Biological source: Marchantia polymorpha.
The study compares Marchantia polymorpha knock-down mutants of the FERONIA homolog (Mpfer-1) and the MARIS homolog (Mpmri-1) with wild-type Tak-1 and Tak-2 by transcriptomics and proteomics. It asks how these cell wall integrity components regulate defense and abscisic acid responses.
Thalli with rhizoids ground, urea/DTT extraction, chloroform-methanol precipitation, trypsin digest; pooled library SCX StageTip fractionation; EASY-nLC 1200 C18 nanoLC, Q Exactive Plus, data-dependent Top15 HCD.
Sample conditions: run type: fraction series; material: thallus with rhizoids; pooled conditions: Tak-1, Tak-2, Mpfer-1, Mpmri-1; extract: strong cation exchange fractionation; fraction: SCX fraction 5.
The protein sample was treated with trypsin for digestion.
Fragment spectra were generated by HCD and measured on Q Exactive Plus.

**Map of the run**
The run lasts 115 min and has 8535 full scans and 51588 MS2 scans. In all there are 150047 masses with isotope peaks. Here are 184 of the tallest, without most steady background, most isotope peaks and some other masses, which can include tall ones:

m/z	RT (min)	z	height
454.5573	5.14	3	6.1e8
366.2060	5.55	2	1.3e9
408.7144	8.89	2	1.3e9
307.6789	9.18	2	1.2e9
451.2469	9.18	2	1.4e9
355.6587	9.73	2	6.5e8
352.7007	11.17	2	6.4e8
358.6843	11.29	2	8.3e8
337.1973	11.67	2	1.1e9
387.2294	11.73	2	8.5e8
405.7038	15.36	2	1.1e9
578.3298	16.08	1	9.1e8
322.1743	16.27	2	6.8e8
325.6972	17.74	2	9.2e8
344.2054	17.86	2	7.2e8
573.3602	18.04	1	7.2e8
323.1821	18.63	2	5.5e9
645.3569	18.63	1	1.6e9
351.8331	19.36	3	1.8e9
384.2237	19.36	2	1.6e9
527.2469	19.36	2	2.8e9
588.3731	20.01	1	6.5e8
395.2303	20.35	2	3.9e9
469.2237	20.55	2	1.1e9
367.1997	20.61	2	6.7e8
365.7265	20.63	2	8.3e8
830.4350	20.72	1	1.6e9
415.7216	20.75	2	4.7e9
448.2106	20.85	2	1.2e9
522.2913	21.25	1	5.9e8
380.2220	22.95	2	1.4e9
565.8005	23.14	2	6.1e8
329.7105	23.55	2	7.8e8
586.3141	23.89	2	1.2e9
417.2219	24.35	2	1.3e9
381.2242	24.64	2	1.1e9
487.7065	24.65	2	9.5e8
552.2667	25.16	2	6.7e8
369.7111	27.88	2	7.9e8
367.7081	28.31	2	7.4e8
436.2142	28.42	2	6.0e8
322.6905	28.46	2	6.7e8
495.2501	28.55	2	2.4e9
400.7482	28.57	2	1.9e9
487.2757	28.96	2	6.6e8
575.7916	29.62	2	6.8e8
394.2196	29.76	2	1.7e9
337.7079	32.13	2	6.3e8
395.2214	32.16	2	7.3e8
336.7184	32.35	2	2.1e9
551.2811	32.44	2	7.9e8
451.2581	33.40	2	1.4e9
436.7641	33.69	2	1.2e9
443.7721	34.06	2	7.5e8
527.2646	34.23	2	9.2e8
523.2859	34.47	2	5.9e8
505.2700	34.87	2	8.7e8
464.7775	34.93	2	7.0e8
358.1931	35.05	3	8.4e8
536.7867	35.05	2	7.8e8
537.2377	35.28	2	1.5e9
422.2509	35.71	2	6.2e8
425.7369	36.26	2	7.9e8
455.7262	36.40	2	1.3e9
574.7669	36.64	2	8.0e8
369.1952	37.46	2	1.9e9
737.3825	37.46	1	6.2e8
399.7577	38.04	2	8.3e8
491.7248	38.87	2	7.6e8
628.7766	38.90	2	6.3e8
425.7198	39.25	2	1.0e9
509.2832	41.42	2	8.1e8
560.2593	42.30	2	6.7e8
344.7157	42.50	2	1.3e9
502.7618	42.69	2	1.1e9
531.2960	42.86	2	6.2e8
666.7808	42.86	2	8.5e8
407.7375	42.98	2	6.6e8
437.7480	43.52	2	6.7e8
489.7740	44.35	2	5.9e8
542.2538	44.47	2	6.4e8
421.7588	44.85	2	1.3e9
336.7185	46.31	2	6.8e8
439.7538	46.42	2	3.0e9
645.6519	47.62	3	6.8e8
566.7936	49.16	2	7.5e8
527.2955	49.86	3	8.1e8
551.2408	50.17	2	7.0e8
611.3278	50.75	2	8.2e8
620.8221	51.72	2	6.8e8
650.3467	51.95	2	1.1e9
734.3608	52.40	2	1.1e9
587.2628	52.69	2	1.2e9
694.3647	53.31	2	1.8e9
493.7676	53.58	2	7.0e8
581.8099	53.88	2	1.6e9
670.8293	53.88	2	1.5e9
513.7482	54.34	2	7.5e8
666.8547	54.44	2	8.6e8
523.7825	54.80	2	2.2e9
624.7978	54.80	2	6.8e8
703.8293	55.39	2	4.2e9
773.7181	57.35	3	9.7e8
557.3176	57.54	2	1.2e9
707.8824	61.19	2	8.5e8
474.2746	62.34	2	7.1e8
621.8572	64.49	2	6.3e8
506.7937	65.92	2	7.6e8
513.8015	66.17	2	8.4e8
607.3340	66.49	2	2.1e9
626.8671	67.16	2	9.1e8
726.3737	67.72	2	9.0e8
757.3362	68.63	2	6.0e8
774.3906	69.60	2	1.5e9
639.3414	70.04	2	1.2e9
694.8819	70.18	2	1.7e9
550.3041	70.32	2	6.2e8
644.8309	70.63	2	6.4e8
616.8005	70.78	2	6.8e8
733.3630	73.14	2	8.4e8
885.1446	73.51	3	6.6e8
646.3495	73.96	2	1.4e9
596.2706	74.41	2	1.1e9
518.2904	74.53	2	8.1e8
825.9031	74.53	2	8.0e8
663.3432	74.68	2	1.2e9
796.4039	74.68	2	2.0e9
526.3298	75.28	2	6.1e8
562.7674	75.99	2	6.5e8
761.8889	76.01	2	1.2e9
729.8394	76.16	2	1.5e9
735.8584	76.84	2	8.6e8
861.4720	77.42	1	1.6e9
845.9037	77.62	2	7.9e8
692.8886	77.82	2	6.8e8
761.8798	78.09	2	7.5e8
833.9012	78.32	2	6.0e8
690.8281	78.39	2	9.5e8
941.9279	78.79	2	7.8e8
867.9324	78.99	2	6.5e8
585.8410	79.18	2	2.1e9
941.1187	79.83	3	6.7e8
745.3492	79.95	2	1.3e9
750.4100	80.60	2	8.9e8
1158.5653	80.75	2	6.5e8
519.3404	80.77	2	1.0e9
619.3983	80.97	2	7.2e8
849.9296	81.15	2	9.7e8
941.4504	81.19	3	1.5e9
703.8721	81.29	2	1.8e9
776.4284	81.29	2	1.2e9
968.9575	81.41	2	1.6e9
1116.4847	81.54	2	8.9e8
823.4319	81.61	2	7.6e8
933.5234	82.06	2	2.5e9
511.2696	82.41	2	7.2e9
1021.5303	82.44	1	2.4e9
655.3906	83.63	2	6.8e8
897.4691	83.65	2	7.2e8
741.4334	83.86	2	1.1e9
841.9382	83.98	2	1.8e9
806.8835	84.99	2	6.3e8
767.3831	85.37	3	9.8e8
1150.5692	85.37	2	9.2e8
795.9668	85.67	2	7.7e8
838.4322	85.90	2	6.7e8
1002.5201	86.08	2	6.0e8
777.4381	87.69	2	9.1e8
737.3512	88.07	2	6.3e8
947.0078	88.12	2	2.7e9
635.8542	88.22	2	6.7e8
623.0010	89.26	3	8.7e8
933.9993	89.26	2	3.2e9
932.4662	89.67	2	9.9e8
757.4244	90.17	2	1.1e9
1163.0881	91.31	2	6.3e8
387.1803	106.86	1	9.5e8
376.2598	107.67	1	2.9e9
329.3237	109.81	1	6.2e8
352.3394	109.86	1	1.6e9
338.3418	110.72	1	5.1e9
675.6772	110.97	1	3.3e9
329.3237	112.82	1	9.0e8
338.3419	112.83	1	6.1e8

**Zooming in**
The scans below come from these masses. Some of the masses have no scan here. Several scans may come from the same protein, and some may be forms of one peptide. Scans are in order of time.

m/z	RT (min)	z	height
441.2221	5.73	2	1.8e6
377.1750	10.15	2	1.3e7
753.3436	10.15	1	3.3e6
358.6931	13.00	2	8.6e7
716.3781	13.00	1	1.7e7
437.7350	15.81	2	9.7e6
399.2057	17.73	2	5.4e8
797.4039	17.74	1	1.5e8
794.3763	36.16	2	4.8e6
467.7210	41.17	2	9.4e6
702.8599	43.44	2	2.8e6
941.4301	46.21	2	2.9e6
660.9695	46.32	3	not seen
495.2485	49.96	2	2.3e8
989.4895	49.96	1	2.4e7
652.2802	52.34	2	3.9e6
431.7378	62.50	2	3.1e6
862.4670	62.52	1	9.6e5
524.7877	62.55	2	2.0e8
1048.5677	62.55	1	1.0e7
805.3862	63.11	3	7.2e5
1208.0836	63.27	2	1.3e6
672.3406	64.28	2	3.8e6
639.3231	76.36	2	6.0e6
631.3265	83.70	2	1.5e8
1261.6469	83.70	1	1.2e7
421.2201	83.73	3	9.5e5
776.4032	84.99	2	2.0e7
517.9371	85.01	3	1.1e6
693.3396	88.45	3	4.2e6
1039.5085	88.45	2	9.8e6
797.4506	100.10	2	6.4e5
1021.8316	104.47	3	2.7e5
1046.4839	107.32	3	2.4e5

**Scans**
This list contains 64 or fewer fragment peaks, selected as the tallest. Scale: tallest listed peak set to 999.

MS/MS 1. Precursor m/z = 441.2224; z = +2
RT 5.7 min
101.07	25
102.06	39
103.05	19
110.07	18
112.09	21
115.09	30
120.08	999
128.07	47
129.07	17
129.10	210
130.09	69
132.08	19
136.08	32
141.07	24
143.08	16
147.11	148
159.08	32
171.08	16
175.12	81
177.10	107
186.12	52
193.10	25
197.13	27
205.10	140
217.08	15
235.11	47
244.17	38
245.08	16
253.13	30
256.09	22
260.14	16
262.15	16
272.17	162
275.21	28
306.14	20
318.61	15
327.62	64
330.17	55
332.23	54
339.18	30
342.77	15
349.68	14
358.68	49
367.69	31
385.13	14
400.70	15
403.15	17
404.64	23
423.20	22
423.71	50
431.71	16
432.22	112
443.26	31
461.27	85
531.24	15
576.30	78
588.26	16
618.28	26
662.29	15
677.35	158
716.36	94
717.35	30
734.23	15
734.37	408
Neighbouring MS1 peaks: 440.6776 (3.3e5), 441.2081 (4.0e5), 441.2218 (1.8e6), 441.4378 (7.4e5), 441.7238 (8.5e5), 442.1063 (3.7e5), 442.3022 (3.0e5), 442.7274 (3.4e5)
Ion assignments:
147.11: y1
275.21: y2
332.23: y3
461.27: y4
576.30: y5
677.35: y6
339.18: y6²⁺
734.37: y7
367.69: y7²⁺
205.10: b2
306.14: b3
129.10: y1-H2O
130.09: y1-NH3
443.26: y4-H2O
330.17: y6-H2O²⁺
716.36: y7-H2O
358.68: y7-H2O²⁺
177.10: a2
432.22: precursor-H2O²⁺
141.07: internal-GT-H2O
159.08: internal-GT
186.12: internal-GK
217.08: internal-TD
245.08: internal-DE
102.06: E immonium
120.08: F immonium
Top candidate: FGTDEGKK (confident)

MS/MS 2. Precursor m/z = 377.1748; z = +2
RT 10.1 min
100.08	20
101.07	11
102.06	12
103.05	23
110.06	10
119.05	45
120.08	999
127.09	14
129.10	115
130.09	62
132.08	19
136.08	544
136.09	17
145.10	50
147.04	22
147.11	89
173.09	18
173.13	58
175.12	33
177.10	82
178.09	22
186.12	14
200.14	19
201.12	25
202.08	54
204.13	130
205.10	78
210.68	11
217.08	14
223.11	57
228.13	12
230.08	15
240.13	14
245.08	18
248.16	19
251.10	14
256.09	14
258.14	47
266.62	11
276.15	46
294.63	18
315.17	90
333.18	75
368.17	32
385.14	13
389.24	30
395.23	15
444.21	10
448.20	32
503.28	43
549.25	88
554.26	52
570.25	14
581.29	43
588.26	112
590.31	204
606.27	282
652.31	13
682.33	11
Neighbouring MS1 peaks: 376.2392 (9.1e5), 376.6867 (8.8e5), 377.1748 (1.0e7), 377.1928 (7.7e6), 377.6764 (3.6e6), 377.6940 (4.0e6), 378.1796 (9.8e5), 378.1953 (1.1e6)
Against scan 1, this peptide measures about 128.10 Da lighter. Shared peaks include scan 1's b2 and y1. Moved by the same mass: that scan's y3 to 204.13 (y2 here), y4 to 333.18 (y3 here), y5 to 448.20 (y4 here), y6 to 549.25 (y5 here), y7 to 606.27 (y6 here).
Ion assignments:
147.11: y1
204.13: y2
333.18: y3
448.20: y4
549.25: y5
606.27: y6
205.10: b2
129.10: y1-H2O
130.09: y1-NH3
186.12: y2-H2O
315.17: y3-H2O
588.26: y6-H2O
294.63: y6-H2O²⁺
177.10: a2
368.17: precursor-H2O²⁺
217.08: internal-TD
245.08: internal-DE
102.06: E immonium
120.08: F immonium
Top candidate: FGTDEGK (confident)

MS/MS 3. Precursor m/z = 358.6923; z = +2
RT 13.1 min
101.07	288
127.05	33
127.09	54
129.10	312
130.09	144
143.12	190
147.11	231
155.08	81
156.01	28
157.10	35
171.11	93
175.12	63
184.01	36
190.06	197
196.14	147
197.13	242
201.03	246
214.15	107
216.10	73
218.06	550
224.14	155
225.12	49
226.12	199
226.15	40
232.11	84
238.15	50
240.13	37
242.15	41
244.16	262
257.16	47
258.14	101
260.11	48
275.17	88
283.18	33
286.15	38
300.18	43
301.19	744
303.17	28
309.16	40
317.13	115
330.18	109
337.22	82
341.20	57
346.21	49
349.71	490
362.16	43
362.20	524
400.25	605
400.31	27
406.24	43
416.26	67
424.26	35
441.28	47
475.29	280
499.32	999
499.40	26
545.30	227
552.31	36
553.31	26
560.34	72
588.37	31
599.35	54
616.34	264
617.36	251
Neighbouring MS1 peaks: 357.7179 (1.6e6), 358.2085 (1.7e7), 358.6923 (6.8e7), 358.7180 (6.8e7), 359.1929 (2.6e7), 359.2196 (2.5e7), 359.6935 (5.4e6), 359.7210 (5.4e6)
Ion assignments:
147.11: y1
244.16: y2
301.19: y3
400.25: y4
499.32: y5
330.18: y6²⁺
218.06: b2
317.13: b3
129.10: y1-H2O
130.09: y1-NH3
226.15: y2-H2O
283.18: y3-H2O
190.06: a2
127.09: internal-GP-CO
155.08: internal-GP
232.11: internal-C(cam)V-CO
260.11: internal-C(cam)V
Top candidate: GC(cam)VVGPK (confident)
Probably co-isolated: VGTLAGAK, 2+, precursor 358.72. Ions: b2 157.10, b3 258.14, y3 275.17, y4 346.21, y6 560.34, y7 617.36

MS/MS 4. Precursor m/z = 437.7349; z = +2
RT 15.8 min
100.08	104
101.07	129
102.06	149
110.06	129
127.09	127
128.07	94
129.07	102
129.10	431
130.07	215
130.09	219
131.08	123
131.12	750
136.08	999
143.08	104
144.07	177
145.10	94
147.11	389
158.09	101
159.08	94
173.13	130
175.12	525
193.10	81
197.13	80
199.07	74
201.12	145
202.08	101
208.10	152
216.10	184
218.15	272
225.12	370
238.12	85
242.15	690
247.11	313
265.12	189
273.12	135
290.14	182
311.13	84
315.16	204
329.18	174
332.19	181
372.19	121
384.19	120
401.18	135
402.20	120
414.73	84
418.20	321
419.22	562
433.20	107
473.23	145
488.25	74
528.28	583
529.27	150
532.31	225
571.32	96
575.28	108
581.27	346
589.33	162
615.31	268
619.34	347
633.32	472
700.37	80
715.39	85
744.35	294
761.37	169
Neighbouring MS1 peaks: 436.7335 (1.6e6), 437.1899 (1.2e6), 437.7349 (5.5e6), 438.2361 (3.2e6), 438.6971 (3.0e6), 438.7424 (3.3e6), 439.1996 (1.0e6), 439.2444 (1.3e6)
Ion assignments:
175.12: y1
633.32: y5
761.37: y6
242.15: b2
329.18: b3
158.09: y1-NH3
528.28: y4-H2O
615.31: y5-H2O
744.35: y6-NH3
372.19: y6-H2O²⁺
225.12: b2-NH3
101.07: Q immonium
102.06: E immonium
Top candidate: IQSELER (possible)

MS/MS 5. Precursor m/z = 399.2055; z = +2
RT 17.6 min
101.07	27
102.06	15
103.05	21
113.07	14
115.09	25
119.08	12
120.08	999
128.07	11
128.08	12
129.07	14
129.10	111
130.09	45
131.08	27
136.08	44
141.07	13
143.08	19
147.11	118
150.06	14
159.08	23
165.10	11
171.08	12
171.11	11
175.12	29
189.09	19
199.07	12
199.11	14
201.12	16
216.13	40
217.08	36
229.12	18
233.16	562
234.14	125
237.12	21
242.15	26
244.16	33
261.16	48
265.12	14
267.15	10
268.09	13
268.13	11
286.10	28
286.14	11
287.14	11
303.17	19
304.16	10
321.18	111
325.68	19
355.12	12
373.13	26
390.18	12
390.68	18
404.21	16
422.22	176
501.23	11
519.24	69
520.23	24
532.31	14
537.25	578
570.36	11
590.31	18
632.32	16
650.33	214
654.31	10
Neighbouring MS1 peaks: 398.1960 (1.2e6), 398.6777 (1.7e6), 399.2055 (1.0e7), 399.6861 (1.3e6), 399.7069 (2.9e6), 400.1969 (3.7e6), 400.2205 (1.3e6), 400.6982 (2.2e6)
Ion assignments:
147.11: y1
234.14: y2
321.18: y3
422.22: y4
537.25: y5
650.33: y6
261.16: b2
129.10: y1-H2O
130.09: y1-NH3
216.13: y2-H2O
303.17: y3-H2O
404.21: y4-H2O
519.24: y5-H2O
632.32: y6-H2O
233.16: a2
171.08: internal-TS-H2O
189.09: internal-TS
199.07: internal-DT-H2O
201.12: internal-ID-CO
217.08: internal-DT
229.12: internal-ID
120.08: F immonium
Top candidate: FIDTSSK (confident)

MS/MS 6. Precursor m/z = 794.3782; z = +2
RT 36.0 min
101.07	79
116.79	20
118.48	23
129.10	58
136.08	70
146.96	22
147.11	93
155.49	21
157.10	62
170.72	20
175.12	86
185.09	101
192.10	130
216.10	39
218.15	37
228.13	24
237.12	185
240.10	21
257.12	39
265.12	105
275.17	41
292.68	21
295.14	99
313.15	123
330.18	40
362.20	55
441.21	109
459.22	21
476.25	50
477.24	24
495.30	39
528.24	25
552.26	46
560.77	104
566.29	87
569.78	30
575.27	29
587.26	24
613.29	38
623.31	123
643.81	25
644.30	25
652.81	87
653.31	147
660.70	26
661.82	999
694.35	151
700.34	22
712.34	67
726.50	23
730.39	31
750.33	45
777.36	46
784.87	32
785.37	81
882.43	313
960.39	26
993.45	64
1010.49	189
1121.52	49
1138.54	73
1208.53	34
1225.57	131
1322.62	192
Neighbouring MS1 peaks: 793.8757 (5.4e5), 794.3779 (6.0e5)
Ion assignments:
147.11: y1
218.15: y2
275.17: y3
362.20: y4
476.25: y5
623.31: y6
694.35: y7
882.43: y9
1010.49: y10
1138.54: y11
569.78: y11²⁺
613.29: y12²⁺
1322.62: y13
661.82: y13²⁺
712.34: y14²⁺
265.12: b2
129.10: y1-H2O
459.22: y5-NH3
993.45: y10-NH3
1121.52: y11-NH3
560.77: y11-H2O²⁺
652.81: y13-H2O²⁺
653.31: y13-NH3²⁺
1208.53: b11-NH3
237.12: a2
784.87: precursor-H2O²⁺
785.37: precursor-NH3²⁺
157.10: internal-PS-CO
185.09: internal-PS
216.10: internal-SQ
257.12: internal-QQ
295.14: internal-PSQ-H2O
313.15: internal-PSQ
441.21: internal-PSQQ
528.24: internal-PSQQS
101.07: Q immonium
136.08: Y immonium
Top candidate: YTPSQQSTAFNSGAK via the M+1 peak (confident)

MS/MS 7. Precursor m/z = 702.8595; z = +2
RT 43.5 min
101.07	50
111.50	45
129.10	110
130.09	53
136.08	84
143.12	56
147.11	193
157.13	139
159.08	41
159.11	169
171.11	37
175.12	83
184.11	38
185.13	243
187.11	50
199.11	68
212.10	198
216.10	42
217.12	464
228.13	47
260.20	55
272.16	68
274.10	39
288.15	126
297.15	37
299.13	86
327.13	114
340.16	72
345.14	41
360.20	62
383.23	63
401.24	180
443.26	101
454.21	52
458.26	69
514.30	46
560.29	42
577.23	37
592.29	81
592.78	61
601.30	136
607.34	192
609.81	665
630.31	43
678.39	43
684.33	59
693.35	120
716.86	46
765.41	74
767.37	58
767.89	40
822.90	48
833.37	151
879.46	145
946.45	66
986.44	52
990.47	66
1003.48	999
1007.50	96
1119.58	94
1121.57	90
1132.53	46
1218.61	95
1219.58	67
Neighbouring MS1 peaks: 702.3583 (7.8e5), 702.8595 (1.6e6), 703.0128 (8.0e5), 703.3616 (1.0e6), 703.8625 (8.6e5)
Ion assignments:
147.11: y1
260.20: y2
607.34: y5
678.39: y6
765.41: y7
879.46: y8
1007.50: y9
1121.57: y10
1218.61: y11
609.81: y11²⁺
187.11: b2
129.10: y1-H2O
130.09: y1-NH3
990.47: y9-NH3
601.30: y11-NH3²⁺
159.11: a2
340.16: internal-PNQ
454.21: internal-PNQN
101.07: Q immonium
136.08: Y immonium
Top candidate: SVPNQNSAPSYIK (confident)

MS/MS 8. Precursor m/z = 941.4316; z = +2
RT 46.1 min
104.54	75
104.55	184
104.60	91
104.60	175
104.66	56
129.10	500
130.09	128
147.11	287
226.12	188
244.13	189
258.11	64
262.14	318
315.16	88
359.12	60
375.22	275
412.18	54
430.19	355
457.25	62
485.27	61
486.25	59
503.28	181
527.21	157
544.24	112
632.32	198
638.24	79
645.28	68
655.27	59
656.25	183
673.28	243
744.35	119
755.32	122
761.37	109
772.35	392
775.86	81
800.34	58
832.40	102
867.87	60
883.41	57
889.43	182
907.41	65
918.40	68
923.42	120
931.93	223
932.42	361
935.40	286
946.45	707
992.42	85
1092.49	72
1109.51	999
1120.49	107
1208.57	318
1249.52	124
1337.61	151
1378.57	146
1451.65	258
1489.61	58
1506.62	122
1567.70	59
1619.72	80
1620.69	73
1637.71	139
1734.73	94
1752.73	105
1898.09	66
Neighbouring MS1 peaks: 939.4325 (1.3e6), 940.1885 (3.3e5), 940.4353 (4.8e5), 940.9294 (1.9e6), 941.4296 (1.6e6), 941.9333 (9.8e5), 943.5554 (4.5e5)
Ion assignments:
147.11: y1
262.14: y2
375.22: y3
503.28: y4
632.32: y5
761.37: y6
832.40: y7
889.43: y8
946.45: y9
1109.51: y10
1208.57: y11
1337.61: y12
1451.65: y13
1637.71: y15
1752.73: y16
244.13: b2
315.16: b3
430.19: b4
544.24: b5
673.28: b6
772.35: b7
935.40: b8
992.42: b9
1120.49: b11
1249.52: b12
1378.57: b13
1506.62: b14
1619.72: b15
1734.73: b16
867.87: b16²⁺
129.10: y1-H2O
130.09: y1-NH3
485.27: y4-H2O
486.25: y4-NH3
744.35: y6-NH3
1092.49: y10-NH3
1620.69: y15-NH3
226.12: b2-H2O
412.18: b4-H2O
527.21: b5-NH3
655.27: b6-H2O
656.25: b6-NH3
755.32: b7-NH3
918.40: b8-NH3
1489.61: b14-NH3
645.28: a6
907.41: a8
931.93: precursor-H2O²⁺
932.42: precursor-NH3²⁺
258.11: internal-EQ
359.12: internal-DNE
Top candidate: KDADNEVYGGAEEQLDK via the M+1 peak (confident)

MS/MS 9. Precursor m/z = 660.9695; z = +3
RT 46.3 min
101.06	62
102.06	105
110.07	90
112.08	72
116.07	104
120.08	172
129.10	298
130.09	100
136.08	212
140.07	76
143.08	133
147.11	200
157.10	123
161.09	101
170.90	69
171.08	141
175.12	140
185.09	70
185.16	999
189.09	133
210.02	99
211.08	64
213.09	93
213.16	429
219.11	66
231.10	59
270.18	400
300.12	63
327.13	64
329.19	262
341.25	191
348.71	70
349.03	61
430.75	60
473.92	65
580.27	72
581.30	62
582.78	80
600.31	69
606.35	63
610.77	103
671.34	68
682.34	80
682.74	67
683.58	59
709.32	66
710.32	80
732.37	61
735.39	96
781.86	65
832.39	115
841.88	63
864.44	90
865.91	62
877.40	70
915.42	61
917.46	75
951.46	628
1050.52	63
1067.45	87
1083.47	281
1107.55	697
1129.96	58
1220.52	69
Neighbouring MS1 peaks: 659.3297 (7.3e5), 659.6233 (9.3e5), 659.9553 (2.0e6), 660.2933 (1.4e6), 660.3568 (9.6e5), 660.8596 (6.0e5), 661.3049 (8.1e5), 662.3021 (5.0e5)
Ion assignments:
175.12: y1
329.19: y3
1083.47: y9
610.77: y10²⁺
832.39: y15²⁺
189.09: b2
171.08: b2-H2O
300.12: b3-H2O
161.09: a2
102.06: E immonium
110.07: H immonium
136.08: Y immonium
Top candidate: STETGTAIHPTYYDN(deam)GPR (probable)

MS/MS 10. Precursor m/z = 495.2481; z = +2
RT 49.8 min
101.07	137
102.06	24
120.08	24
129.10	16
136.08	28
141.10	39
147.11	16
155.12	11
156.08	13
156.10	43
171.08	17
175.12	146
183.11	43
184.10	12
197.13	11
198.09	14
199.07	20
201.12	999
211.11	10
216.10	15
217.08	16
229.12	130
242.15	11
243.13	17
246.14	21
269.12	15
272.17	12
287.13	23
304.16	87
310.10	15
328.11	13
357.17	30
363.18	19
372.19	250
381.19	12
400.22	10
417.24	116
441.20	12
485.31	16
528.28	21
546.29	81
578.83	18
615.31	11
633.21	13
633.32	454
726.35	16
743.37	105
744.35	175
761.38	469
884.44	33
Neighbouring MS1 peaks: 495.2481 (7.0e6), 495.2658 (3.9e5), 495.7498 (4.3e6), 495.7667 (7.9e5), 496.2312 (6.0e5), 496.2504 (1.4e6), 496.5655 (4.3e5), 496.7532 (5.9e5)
Ion assignments:
175.12: y1
304.16: y2
417.24: y3
546.29: y4
633.32: y5
761.38: y6
381.19: y6²⁺
229.12: b2
357.17: b3
287.13: y2-NH3
400.22: y3-NH3
528.28: y4-H2O
615.31: y5-H2O
743.37: y6-H2O
744.35: y6-NH3
372.19: y6-H2O²⁺
211.11: b2-H2O
201.12: a2
198.09: internal-QS-H2O
199.07: internal-SE-H2O
216.10: internal-QS
217.08: internal-SE
242.15: internal-IQ
243.13: internal-EL
101.07: Q immonium
102.06: E immonium
Top candidate: DIQSELER (confident)

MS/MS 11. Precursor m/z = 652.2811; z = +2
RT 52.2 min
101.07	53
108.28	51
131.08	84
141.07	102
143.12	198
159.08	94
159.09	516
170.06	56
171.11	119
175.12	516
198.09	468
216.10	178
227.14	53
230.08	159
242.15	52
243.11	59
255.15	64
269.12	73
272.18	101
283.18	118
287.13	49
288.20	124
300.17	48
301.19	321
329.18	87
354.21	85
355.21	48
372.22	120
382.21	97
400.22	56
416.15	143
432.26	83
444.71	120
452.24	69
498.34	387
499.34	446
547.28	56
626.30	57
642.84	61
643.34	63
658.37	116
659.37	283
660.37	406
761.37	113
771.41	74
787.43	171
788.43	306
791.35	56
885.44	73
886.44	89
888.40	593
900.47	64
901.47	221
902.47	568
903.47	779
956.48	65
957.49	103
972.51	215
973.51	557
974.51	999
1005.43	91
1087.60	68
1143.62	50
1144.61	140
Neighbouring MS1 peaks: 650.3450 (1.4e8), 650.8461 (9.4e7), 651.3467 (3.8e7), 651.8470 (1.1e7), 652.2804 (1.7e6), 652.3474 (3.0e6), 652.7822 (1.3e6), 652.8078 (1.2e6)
Ion assignments:
175.12: y1
288.20: y2
432.26: y4
547.28: y5
791.35: y7
888.40: y8
444.71: y8²⁺
230.08: b2
416.15: b3
159.09: W immonium
Top candidate: NDWPEDDSGIR (confident)

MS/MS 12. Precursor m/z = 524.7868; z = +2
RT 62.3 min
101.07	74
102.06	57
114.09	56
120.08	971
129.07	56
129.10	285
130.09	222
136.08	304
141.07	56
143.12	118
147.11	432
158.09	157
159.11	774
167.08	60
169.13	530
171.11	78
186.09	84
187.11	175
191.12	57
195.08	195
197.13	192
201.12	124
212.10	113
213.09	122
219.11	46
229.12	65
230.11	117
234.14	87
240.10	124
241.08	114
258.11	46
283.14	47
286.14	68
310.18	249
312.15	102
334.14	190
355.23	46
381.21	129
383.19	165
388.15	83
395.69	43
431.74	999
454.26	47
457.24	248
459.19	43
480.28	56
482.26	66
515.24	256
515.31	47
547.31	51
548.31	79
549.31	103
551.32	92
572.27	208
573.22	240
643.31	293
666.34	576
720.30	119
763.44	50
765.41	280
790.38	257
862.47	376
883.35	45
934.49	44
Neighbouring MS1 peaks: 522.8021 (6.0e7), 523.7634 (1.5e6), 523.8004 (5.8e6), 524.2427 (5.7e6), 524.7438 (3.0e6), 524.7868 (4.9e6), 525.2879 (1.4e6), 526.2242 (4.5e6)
Ion assignments:
147.11: y1
234.14: y2
381.21: y3
480.28: y4
551.32: y5
666.34: y6
765.41: y7
862.47: y8
431.74: y8²⁺
187.11: b2
129.10: y1-H2O
130.09: y1-NH3
159.11: a2
143.12: internal-AV-CO
169.13: internal-VP-CO
171.11: internal-AV
197.13: internal-VP
286.14: internal-VDA
312.15: internal-PVD
383.19: internal-PVDA
482.26: internal-PVDAV
120.08: F immonium
Top candidate: SVPVDAVFSK (confident)

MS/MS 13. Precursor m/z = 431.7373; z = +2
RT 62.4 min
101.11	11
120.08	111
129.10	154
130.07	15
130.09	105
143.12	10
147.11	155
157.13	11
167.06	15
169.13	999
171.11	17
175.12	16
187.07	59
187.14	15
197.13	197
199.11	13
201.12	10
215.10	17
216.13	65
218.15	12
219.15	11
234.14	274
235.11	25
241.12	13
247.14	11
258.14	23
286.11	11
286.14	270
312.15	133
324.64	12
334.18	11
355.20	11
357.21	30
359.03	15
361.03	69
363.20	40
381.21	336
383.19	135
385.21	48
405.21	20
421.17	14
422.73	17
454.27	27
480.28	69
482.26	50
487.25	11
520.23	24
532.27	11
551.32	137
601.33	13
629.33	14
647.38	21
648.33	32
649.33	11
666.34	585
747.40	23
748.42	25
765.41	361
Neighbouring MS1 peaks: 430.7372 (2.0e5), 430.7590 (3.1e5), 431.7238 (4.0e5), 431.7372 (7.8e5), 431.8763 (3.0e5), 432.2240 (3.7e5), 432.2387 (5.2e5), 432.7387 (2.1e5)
Compared with scan 12, the neutral mass is about 186.10 Da lighter. Recurring here: scan 12's y1, y2, y3, y4, y5, y6 and y7.
Ion assignments:
147.11: y1
234.14: y2
381.21: y3
480.28: y4
551.32: y5
666.34: y6
765.41: y7
197.13: b2
312.15: b3
383.19: b4
482.26: b5
629.33: b6
129.10: y1-H2O
130.09: y1-NH3
216.13: y2-H2O
363.20: y3-H2O
648.33: y6-H2O
747.40: y7-H2O
169.13: a2
355.20: a4
454.27: a5
601.33: a6
422.73: precursor-H2O²⁺
143.12: internal-AV-CO
171.11: internal-AV
187.07: internal-DA
215.10: internal-VD
219.15: internal-VF-CO
235.11: internal-FS
247.14: internal-VF
286.14: internal-VDA
334.18: internal-VFS
385.21: internal-VDAV
405.21: internal-AVFS
101.11: K immonium
120.08: F immonium
Top candidate: PVDAVFSK (confident)

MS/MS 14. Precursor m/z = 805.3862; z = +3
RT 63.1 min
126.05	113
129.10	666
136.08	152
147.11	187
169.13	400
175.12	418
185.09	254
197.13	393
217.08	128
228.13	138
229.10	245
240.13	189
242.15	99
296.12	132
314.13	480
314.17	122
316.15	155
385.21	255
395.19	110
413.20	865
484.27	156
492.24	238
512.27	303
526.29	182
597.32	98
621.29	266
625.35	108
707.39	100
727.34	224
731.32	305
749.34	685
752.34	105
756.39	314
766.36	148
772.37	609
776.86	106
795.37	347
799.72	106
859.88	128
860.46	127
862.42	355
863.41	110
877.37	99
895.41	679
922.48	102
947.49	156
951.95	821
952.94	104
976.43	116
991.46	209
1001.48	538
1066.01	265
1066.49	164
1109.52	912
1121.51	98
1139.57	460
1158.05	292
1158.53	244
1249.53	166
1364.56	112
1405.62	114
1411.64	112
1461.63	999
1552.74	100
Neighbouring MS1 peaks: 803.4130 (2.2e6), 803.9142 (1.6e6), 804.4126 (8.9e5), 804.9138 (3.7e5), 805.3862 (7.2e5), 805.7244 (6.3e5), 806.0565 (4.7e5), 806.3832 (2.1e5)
Ion assignments:
175.12: y1
492.24: y4
621.29: y5
749.34: y6
862.42: y7
991.46: y8
1249.53: y10
1364.56: y11
1461.63: y12
731.32: y12²⁺
795.37: y13²⁺
859.88: y14²⁺
895.41: y15²⁺
951.95: y16²⁺
1001.48: y17²⁺
1066.01: y18²⁺
1109.52: y19²⁺
1158.05: y20²⁺
772.37: y20³⁺
197.13: b2
413.20: b4
512.27: b5
625.35: b6
1552.74: b14
776.86: b14²⁺
395.19: b4-H2O
169.13: a2
385.21: a4
484.27: a5
799.72: precursor-NH3³⁺
185.09: internal-PS
217.08: internal-SE
242.15: internal-IQ
296.12: internal-PSE-H2O
314.13: internal-PSE
314.17: internal-IAE
316.15: internal-SEV
526.29: internal-PSEVI
597.32: internal-PSEVIA
Top candidate: VPSEVIAEKPDEEEIQETTDR (probable)

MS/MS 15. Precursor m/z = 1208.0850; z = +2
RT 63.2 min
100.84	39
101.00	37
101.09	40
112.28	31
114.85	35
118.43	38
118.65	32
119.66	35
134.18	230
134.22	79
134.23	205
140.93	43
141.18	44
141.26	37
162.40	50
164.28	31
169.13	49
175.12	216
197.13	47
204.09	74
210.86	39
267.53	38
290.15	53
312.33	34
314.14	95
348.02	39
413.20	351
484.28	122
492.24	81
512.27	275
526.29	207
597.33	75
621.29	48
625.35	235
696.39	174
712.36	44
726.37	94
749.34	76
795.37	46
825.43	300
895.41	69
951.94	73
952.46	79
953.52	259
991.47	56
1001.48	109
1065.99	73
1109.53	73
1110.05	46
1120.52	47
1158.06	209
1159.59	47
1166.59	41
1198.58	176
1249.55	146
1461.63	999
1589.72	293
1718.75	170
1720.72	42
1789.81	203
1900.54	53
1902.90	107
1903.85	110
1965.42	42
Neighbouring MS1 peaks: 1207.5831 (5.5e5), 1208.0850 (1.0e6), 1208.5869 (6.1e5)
Ion assignments:
175.12: y1
290.15: y2
492.24: y4
621.29: y5
749.34: y6
991.47: y8
1120.52: y9
1249.55: y10
1461.63: y12
1589.72: y13
795.37: y13²⁺
1718.75: y14
1789.81: y15
895.41: y15²⁺
1902.90: y16
951.94: y16²⁺
1001.48: y17²⁺
1065.99: y18²⁺
1109.53: y19²⁺
1158.06: y20²⁺
197.13: b2
413.20: b4
512.27: b5
625.35: b6
696.39: b7
825.43: b8
953.52: b9
712.36: b13²⁺
169.13: a2
484.28: a5
1198.58: precursor-H2O²⁺
314.14: internal-PSE
526.29: internal-PSEVI
Top candidate: VPSEVIAEKPDEEEIQETTDR via the M+1 peak (confident)

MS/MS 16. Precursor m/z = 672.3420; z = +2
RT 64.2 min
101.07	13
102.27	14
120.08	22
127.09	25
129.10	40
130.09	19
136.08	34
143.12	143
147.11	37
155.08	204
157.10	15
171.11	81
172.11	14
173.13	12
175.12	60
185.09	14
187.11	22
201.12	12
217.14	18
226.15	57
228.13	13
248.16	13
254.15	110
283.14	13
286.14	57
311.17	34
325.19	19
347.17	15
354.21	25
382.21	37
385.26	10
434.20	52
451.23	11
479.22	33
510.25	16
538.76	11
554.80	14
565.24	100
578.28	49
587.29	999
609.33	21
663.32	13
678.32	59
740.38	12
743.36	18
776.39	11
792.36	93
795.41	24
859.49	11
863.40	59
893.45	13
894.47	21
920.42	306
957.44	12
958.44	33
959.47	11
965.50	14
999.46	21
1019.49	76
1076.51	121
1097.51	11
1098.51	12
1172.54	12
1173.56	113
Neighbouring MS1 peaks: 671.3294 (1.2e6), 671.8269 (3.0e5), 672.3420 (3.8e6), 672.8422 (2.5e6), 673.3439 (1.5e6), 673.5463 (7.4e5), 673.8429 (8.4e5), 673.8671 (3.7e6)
Ion assignments:
175.12: y1
347.17: y3
434.20: y4
565.24: y5
678.32: y6
792.36: y7
863.40: y8
920.42: y9
1019.49: y10
510.25: y10²⁺
1076.51: y11
538.76: y11²⁺
1173.56: y12
587.29: y12²⁺
171.11: b2
325.19: b4
578.28: y12-H2O²⁺
893.45: b10-NH3
143.12: a2
127.09: internal-PG-CO
129.10: internal-GV-CO
155.08: internal-PG
157.10: internal-GV
228.13: internal-NL
254.15: internal-VPG
311.17: internal-PGVG
382.21: internal-PGVGA
Top candidate: AVPGVGANLMSGDR (confident)

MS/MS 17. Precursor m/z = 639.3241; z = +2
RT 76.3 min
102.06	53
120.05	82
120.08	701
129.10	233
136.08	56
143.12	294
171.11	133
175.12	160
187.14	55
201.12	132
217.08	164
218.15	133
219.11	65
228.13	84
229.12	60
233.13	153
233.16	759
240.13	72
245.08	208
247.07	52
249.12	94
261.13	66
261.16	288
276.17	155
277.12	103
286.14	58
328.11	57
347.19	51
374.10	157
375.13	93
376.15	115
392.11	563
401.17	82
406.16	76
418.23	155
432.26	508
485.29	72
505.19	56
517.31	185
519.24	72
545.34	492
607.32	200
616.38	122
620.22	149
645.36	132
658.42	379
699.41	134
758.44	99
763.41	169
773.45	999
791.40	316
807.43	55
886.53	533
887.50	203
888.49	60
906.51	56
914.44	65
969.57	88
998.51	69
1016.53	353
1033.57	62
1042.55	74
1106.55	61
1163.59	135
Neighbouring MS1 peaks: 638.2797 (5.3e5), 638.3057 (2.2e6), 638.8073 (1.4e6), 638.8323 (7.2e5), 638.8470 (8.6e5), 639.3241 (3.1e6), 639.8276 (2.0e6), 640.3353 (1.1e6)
Ion assignments:
175.12: y1
276.17: y2
432.26: y4
545.34: y5
658.42: y6
773.45: y7
886.53: y8
1033.57: y9
245.08: b2
392.11: b3
505.19: b4
620.22: b5
969.57: y9-CH4SO
328.11: b3-CH4SO
374.10: b3-H2O
217.08: a2
607.32: precursor-CH4SO²⁺
143.12: internal-IG-CO
171.11: internal-IG
201.12: internal-VT
229.12: internal-ID
233.13: internal-M(ox)I-CO
261.13: internal-M(ox)I
376.15: internal-M(ox)ID
102.06: E immonium
Top candidate: DEM(ox)IDIIGVTR (confident)

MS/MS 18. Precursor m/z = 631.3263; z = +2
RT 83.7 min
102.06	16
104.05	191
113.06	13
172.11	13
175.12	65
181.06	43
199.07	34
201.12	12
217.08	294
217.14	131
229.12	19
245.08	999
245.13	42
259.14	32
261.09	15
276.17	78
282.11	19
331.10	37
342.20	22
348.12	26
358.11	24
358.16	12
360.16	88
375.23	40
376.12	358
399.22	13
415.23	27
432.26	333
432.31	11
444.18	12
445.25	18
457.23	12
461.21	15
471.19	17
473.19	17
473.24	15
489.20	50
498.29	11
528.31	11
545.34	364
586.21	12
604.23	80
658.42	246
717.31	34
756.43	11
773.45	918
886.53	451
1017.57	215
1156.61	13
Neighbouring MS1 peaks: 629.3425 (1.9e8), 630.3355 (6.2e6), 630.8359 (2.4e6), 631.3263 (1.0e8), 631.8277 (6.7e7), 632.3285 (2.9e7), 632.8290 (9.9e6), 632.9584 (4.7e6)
Compared with scan 17, the neutral mass is about 16.00 Da lighter. Shared peaks include that scan's b2, y1, y2, y4, y5, y6, y7 and y8. Shifted by that mass: scan 17's b3 to 376.12, b4 to 489.20, b5 to 604.23, y9 to 1017.57.
Ion assignments:
175.12: y1
276.17: y2
375.23: y3
432.26: y4
545.34: y5
658.42: y6
773.45: y7
886.53: y8
1017.57: y9
245.08: b2
376.12: b3
489.20: b4
604.23: b5
717.31: b6
259.14: y2-NH3
415.23: y4-NH3
756.43: y7-NH3
358.11: b3-H2O
471.19: b4-H2O
586.21: b5-H2O
217.08: a2
348.12: a3
461.21: a4
201.12: internal-VT
217.14: internal-MI-CO
229.12: internal-ID
245.13: internal-MI
261.09: internal-EM
342.20: internal-IDI
360.16: internal-MID
399.22: internal-DIIG
473.24: internal-MIDI
102.06: E immonium
104.05: M immonium
Top candidate: DEMIDIIGVTR (confident)

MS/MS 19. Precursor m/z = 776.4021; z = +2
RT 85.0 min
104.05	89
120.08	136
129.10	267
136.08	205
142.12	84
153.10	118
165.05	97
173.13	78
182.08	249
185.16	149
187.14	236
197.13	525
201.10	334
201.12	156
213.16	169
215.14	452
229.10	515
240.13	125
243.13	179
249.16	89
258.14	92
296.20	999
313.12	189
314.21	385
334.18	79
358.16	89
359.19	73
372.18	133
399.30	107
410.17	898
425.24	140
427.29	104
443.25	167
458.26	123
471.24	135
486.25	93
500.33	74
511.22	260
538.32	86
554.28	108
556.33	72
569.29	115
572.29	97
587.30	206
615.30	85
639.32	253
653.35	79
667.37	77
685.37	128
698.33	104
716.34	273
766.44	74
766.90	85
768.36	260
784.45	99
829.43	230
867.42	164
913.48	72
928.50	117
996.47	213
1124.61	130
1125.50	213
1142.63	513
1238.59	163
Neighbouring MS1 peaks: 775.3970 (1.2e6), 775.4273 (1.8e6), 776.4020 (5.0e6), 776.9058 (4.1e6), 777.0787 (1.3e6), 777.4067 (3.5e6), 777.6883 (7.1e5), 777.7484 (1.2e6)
Ion assignments:
182.08: y1
313.12: y2
410.17: y3
511.22: y4
639.32: y5
768.36: y6
867.42: y7
996.47: y8
1125.50: y9
1238.59: y10
215.14: b2
314.21: b3
427.29: b4
556.33: b5
685.37: b6
784.45: b7
913.48: b8
1142.63: b10
197.13: b2-H2O
296.20: b3-H2O
538.32: b5-H2O
667.37: b6-H2O
766.44: b7-H2O
1124.61: b10-H2O
187.14: a2
399.30: a4
173.13: internal-TV-CO
185.16: internal-VL-CO
201.10: internal-PM-CO
201.12: internal-TV
213.16: internal-VL
229.10: internal-PM
240.13: internal-EK-H2O
243.13: internal-LE
258.14: internal-EK
358.16: internal-EEV
359.19: internal-EKT
372.18: internal-LEE
443.25: internal-TVLE
458.26: internal-VEKT
471.24: internal-VLEE
486.25: internal-EVEK
104.05: M immonium
136.08: Y immonium
Top candidate: ITVLEEVEKTPMY (confident)

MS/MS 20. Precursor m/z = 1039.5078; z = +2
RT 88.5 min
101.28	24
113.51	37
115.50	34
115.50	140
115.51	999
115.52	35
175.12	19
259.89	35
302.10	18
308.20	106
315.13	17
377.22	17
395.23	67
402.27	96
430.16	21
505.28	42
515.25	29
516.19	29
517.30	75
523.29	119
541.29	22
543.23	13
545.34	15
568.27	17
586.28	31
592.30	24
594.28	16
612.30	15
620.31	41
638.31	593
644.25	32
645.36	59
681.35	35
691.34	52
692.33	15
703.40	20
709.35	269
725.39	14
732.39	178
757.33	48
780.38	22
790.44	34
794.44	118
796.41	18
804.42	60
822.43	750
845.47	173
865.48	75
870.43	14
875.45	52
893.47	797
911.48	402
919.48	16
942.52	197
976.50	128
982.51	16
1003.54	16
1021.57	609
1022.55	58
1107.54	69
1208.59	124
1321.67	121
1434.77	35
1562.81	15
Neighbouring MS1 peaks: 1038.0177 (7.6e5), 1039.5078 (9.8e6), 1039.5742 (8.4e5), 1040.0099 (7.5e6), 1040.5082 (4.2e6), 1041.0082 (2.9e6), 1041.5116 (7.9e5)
Ion assignments:
175.12: y1
545.34: y5
703.40: y7
790.44: y8
919.48: y9
976.50: y10
1107.54: y11
1208.59: y12
1321.67: y13
1434.77: y14
1562.81: y15
516.19: b5
644.25: b6
757.33: b7
870.43: b8
Top candidate: DVDGEQILTMGESGTSGLLR (probable)

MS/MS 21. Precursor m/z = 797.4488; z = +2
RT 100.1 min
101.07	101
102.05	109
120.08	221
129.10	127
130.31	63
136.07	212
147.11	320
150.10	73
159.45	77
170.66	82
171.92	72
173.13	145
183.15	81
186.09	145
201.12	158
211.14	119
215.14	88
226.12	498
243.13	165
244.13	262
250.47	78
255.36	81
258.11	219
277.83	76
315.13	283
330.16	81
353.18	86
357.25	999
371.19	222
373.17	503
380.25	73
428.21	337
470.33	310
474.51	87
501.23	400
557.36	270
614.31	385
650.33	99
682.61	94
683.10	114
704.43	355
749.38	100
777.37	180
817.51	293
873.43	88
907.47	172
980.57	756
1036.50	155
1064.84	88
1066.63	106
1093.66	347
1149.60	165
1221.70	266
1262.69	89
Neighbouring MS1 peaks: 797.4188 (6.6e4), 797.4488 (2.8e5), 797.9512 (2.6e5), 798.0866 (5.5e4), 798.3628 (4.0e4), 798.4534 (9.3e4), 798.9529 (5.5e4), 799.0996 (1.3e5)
Ion assignments:
147.11: y1
357.25: y3
470.33: y4
557.36: y5
704.43: y6
817.51: y7
980.57: y8
1093.66: y9
1221.70: y10
244.13: b2
373.17: b3
501.23: b4
614.31: b5
777.37: b6
129.10: y1-H2O
226.12: b2-H2O
873.43: b7-NH3
173.13: internal-SL-CO
183.15: internal-LP-CO
201.12: internal-SL
211.14: internal-LP
215.14: internal-LE-CO
243.13: internal-LE
258.11: internal-EQ
353.18: internal-LEQ-H2O
371.19: internal-LEQ
101.07: Q immonium
102.05: E immonium
120.08: F immonium
136.07: Y immonium
Top candidate: (carb)-SLEQIYLFSLPIK (probable)

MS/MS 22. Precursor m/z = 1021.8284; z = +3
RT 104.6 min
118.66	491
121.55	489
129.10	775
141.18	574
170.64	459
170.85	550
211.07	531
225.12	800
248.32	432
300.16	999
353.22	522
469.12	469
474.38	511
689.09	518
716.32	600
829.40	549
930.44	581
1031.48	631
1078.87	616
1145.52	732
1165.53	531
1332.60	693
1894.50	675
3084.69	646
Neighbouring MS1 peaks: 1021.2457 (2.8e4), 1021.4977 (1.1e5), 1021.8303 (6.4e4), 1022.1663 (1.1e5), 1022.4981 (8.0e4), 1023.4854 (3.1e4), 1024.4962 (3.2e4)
Ion assignments: -
Top candidate: not identified

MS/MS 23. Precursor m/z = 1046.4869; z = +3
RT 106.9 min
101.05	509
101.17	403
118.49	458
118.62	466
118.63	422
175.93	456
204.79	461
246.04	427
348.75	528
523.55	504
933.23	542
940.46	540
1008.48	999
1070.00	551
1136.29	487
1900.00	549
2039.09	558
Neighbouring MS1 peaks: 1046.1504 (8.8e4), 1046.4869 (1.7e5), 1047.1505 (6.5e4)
Ion assignments: -
Top candidate: no confident match

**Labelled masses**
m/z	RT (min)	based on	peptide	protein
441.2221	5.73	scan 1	FGTDEGKK	Ribosomal protein L3 (A0A176VDP4)
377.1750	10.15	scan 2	FGTDEGK	Ribosomal protein L3 (A0A176VDP4)
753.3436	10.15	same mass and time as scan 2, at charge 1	FGTDEGK	Ribosomal protein L3 (A0A176VDP4)
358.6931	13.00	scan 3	GC(cam)VVGPK	Ribosomal protein L3 (A0A176VDP4)
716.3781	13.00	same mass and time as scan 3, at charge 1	GC(cam)VVGPK	Ribosomal protein L3 (A0A176VDP4)
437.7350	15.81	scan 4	IQSELER (only a guess)	Ribosomal protein L3 (A0A176VDP4), if the peptide is right
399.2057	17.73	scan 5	FIDTSSK	Ribosomal protein L3 (A0A176VDP4)
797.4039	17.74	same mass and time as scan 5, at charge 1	FIDTSSK	Ribosomal protein L3 (A0A176VDP4)
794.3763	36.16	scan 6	YTPSQQSTAFNSGAK via the M+1 peak	SKI-interacting protein SKIP SNW domain-containing protein (A0A176WQM2)
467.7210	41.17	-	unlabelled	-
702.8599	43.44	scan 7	SVPNQNSAPSYIK	SKI-interacting protein SKIP SNW domain-containing protein (A0A176WQM2)
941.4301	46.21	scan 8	KDADNEVYGGAEEQLDK via the M+1 peak	SKI-interacting protein SKIP SNW domain-containing protein (A0A176WQM2)
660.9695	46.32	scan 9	STETGTAIHPTYYDN(deam)GPR	Lectin 2a (A0AAF6AT37)
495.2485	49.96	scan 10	DIQSELER	Ribosomal protein L3 (A0A176VDP4)
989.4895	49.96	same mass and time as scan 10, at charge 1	DIQSELER	Ribosomal protein L3 (A0A176VDP4)
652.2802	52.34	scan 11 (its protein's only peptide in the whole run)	NDWPEDDSGIR	Uncharacterized protein (A0AAF6BKL4) (rests on one peptide)
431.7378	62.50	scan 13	PVDAVFSK	Ribosomal protein L3 (A0A176VDP4)
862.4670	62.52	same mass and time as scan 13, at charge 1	PVDAVFSK	Ribosomal protein L3 (A0A176VDP4)
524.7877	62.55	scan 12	SVPVDAVFSK	Ribosomal protein L3 (A0A176VDP4)
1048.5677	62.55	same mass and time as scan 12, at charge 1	SVPVDAVFSK	Ribosomal protein L3 (A0A176VDP4)
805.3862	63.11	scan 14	VPSEVIAEKPDEEEIQETTDR	SKI-interacting protein SKIP SNW domain-containing protein (A0A176WQM2)
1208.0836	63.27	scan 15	VPSEVIAEKPDEEEIQETTDR via the M+1 peak	SKI-interacting protein SKIP SNW domain-containing protein (A0A176WQM2)
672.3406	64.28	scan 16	AVPGVGANLMSGDR	SKI-interacting protein SKIP SNW domain-containing protein (A0A176WQM2)
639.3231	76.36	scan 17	DEM(ox)IDIIGVTR	Ribosomal protein L3 (A0A176VDP4)
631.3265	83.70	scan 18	DEMIDIIGVTR	Ribosomal protein L3 (A0A176VDP4)
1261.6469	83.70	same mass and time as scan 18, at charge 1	DEMIDIIGVTR	Ribosomal protein L3 (A0A176VDP4)
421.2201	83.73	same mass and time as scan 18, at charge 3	DEMIDIIGVTR	Ribosomal protein L3 (A0A176VDP4)
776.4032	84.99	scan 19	ITVLEEVEKTPMY	Small ribosomal subunit protein uS5 (A0A176W7S6)
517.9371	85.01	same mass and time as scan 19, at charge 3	ITVLEEVEKTPMY	Small ribosomal subunit protein uS5 (A0A176W7S6)
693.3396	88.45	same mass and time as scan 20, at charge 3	DVDGEQILTMGESGTSGLLR	Lectin 2a (A0AAF6AT37)
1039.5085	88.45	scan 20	DVDGEQILTMGESGTSGLLR	Lectin 2a (A0AAF6AT37)
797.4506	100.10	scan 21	(carb)-SLEQIYLFSLPIK	Small ribosomal subunit protein uS5 (A0A176W7S6)
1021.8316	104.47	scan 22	unlabelled	-
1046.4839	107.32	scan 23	unlabelled	-

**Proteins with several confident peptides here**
- Scans 1, 2, 3, 5, 10, 12, 13, 17 and 18: 8 peptides of Ribosomal protein L3 (AXG93_461s1200, A0A176VDP4). These scans cover residues 137-152, 205-225, 330-336 and 362-368 of its 389 residues. Scan 4 may belong here too.
- Scans 6, 7, 8, 14, 15 and 16: 5 peptides of SKI-interacting protein SKIP SNW domain-containing protein (AXG93_2587s1430, A0A176WQM2). These scans cover residues 131-151, 171-198, 350-363 and 494-510 of its 611 residues.
- Scans 9 and 20: 2 peptides of Lectin 2a (Mp_1g22380, A0AAF6AT37). These scans cover residues 36-55 and 85-102 of its 142 residues.
- Scans 19 and 21: 2 peptides of Small ribosomal subunit protein uS5 (AXG93_1390s1030, A0A176W7S6). These scans cover residues 66-78 and 549-561 of its 561 residues.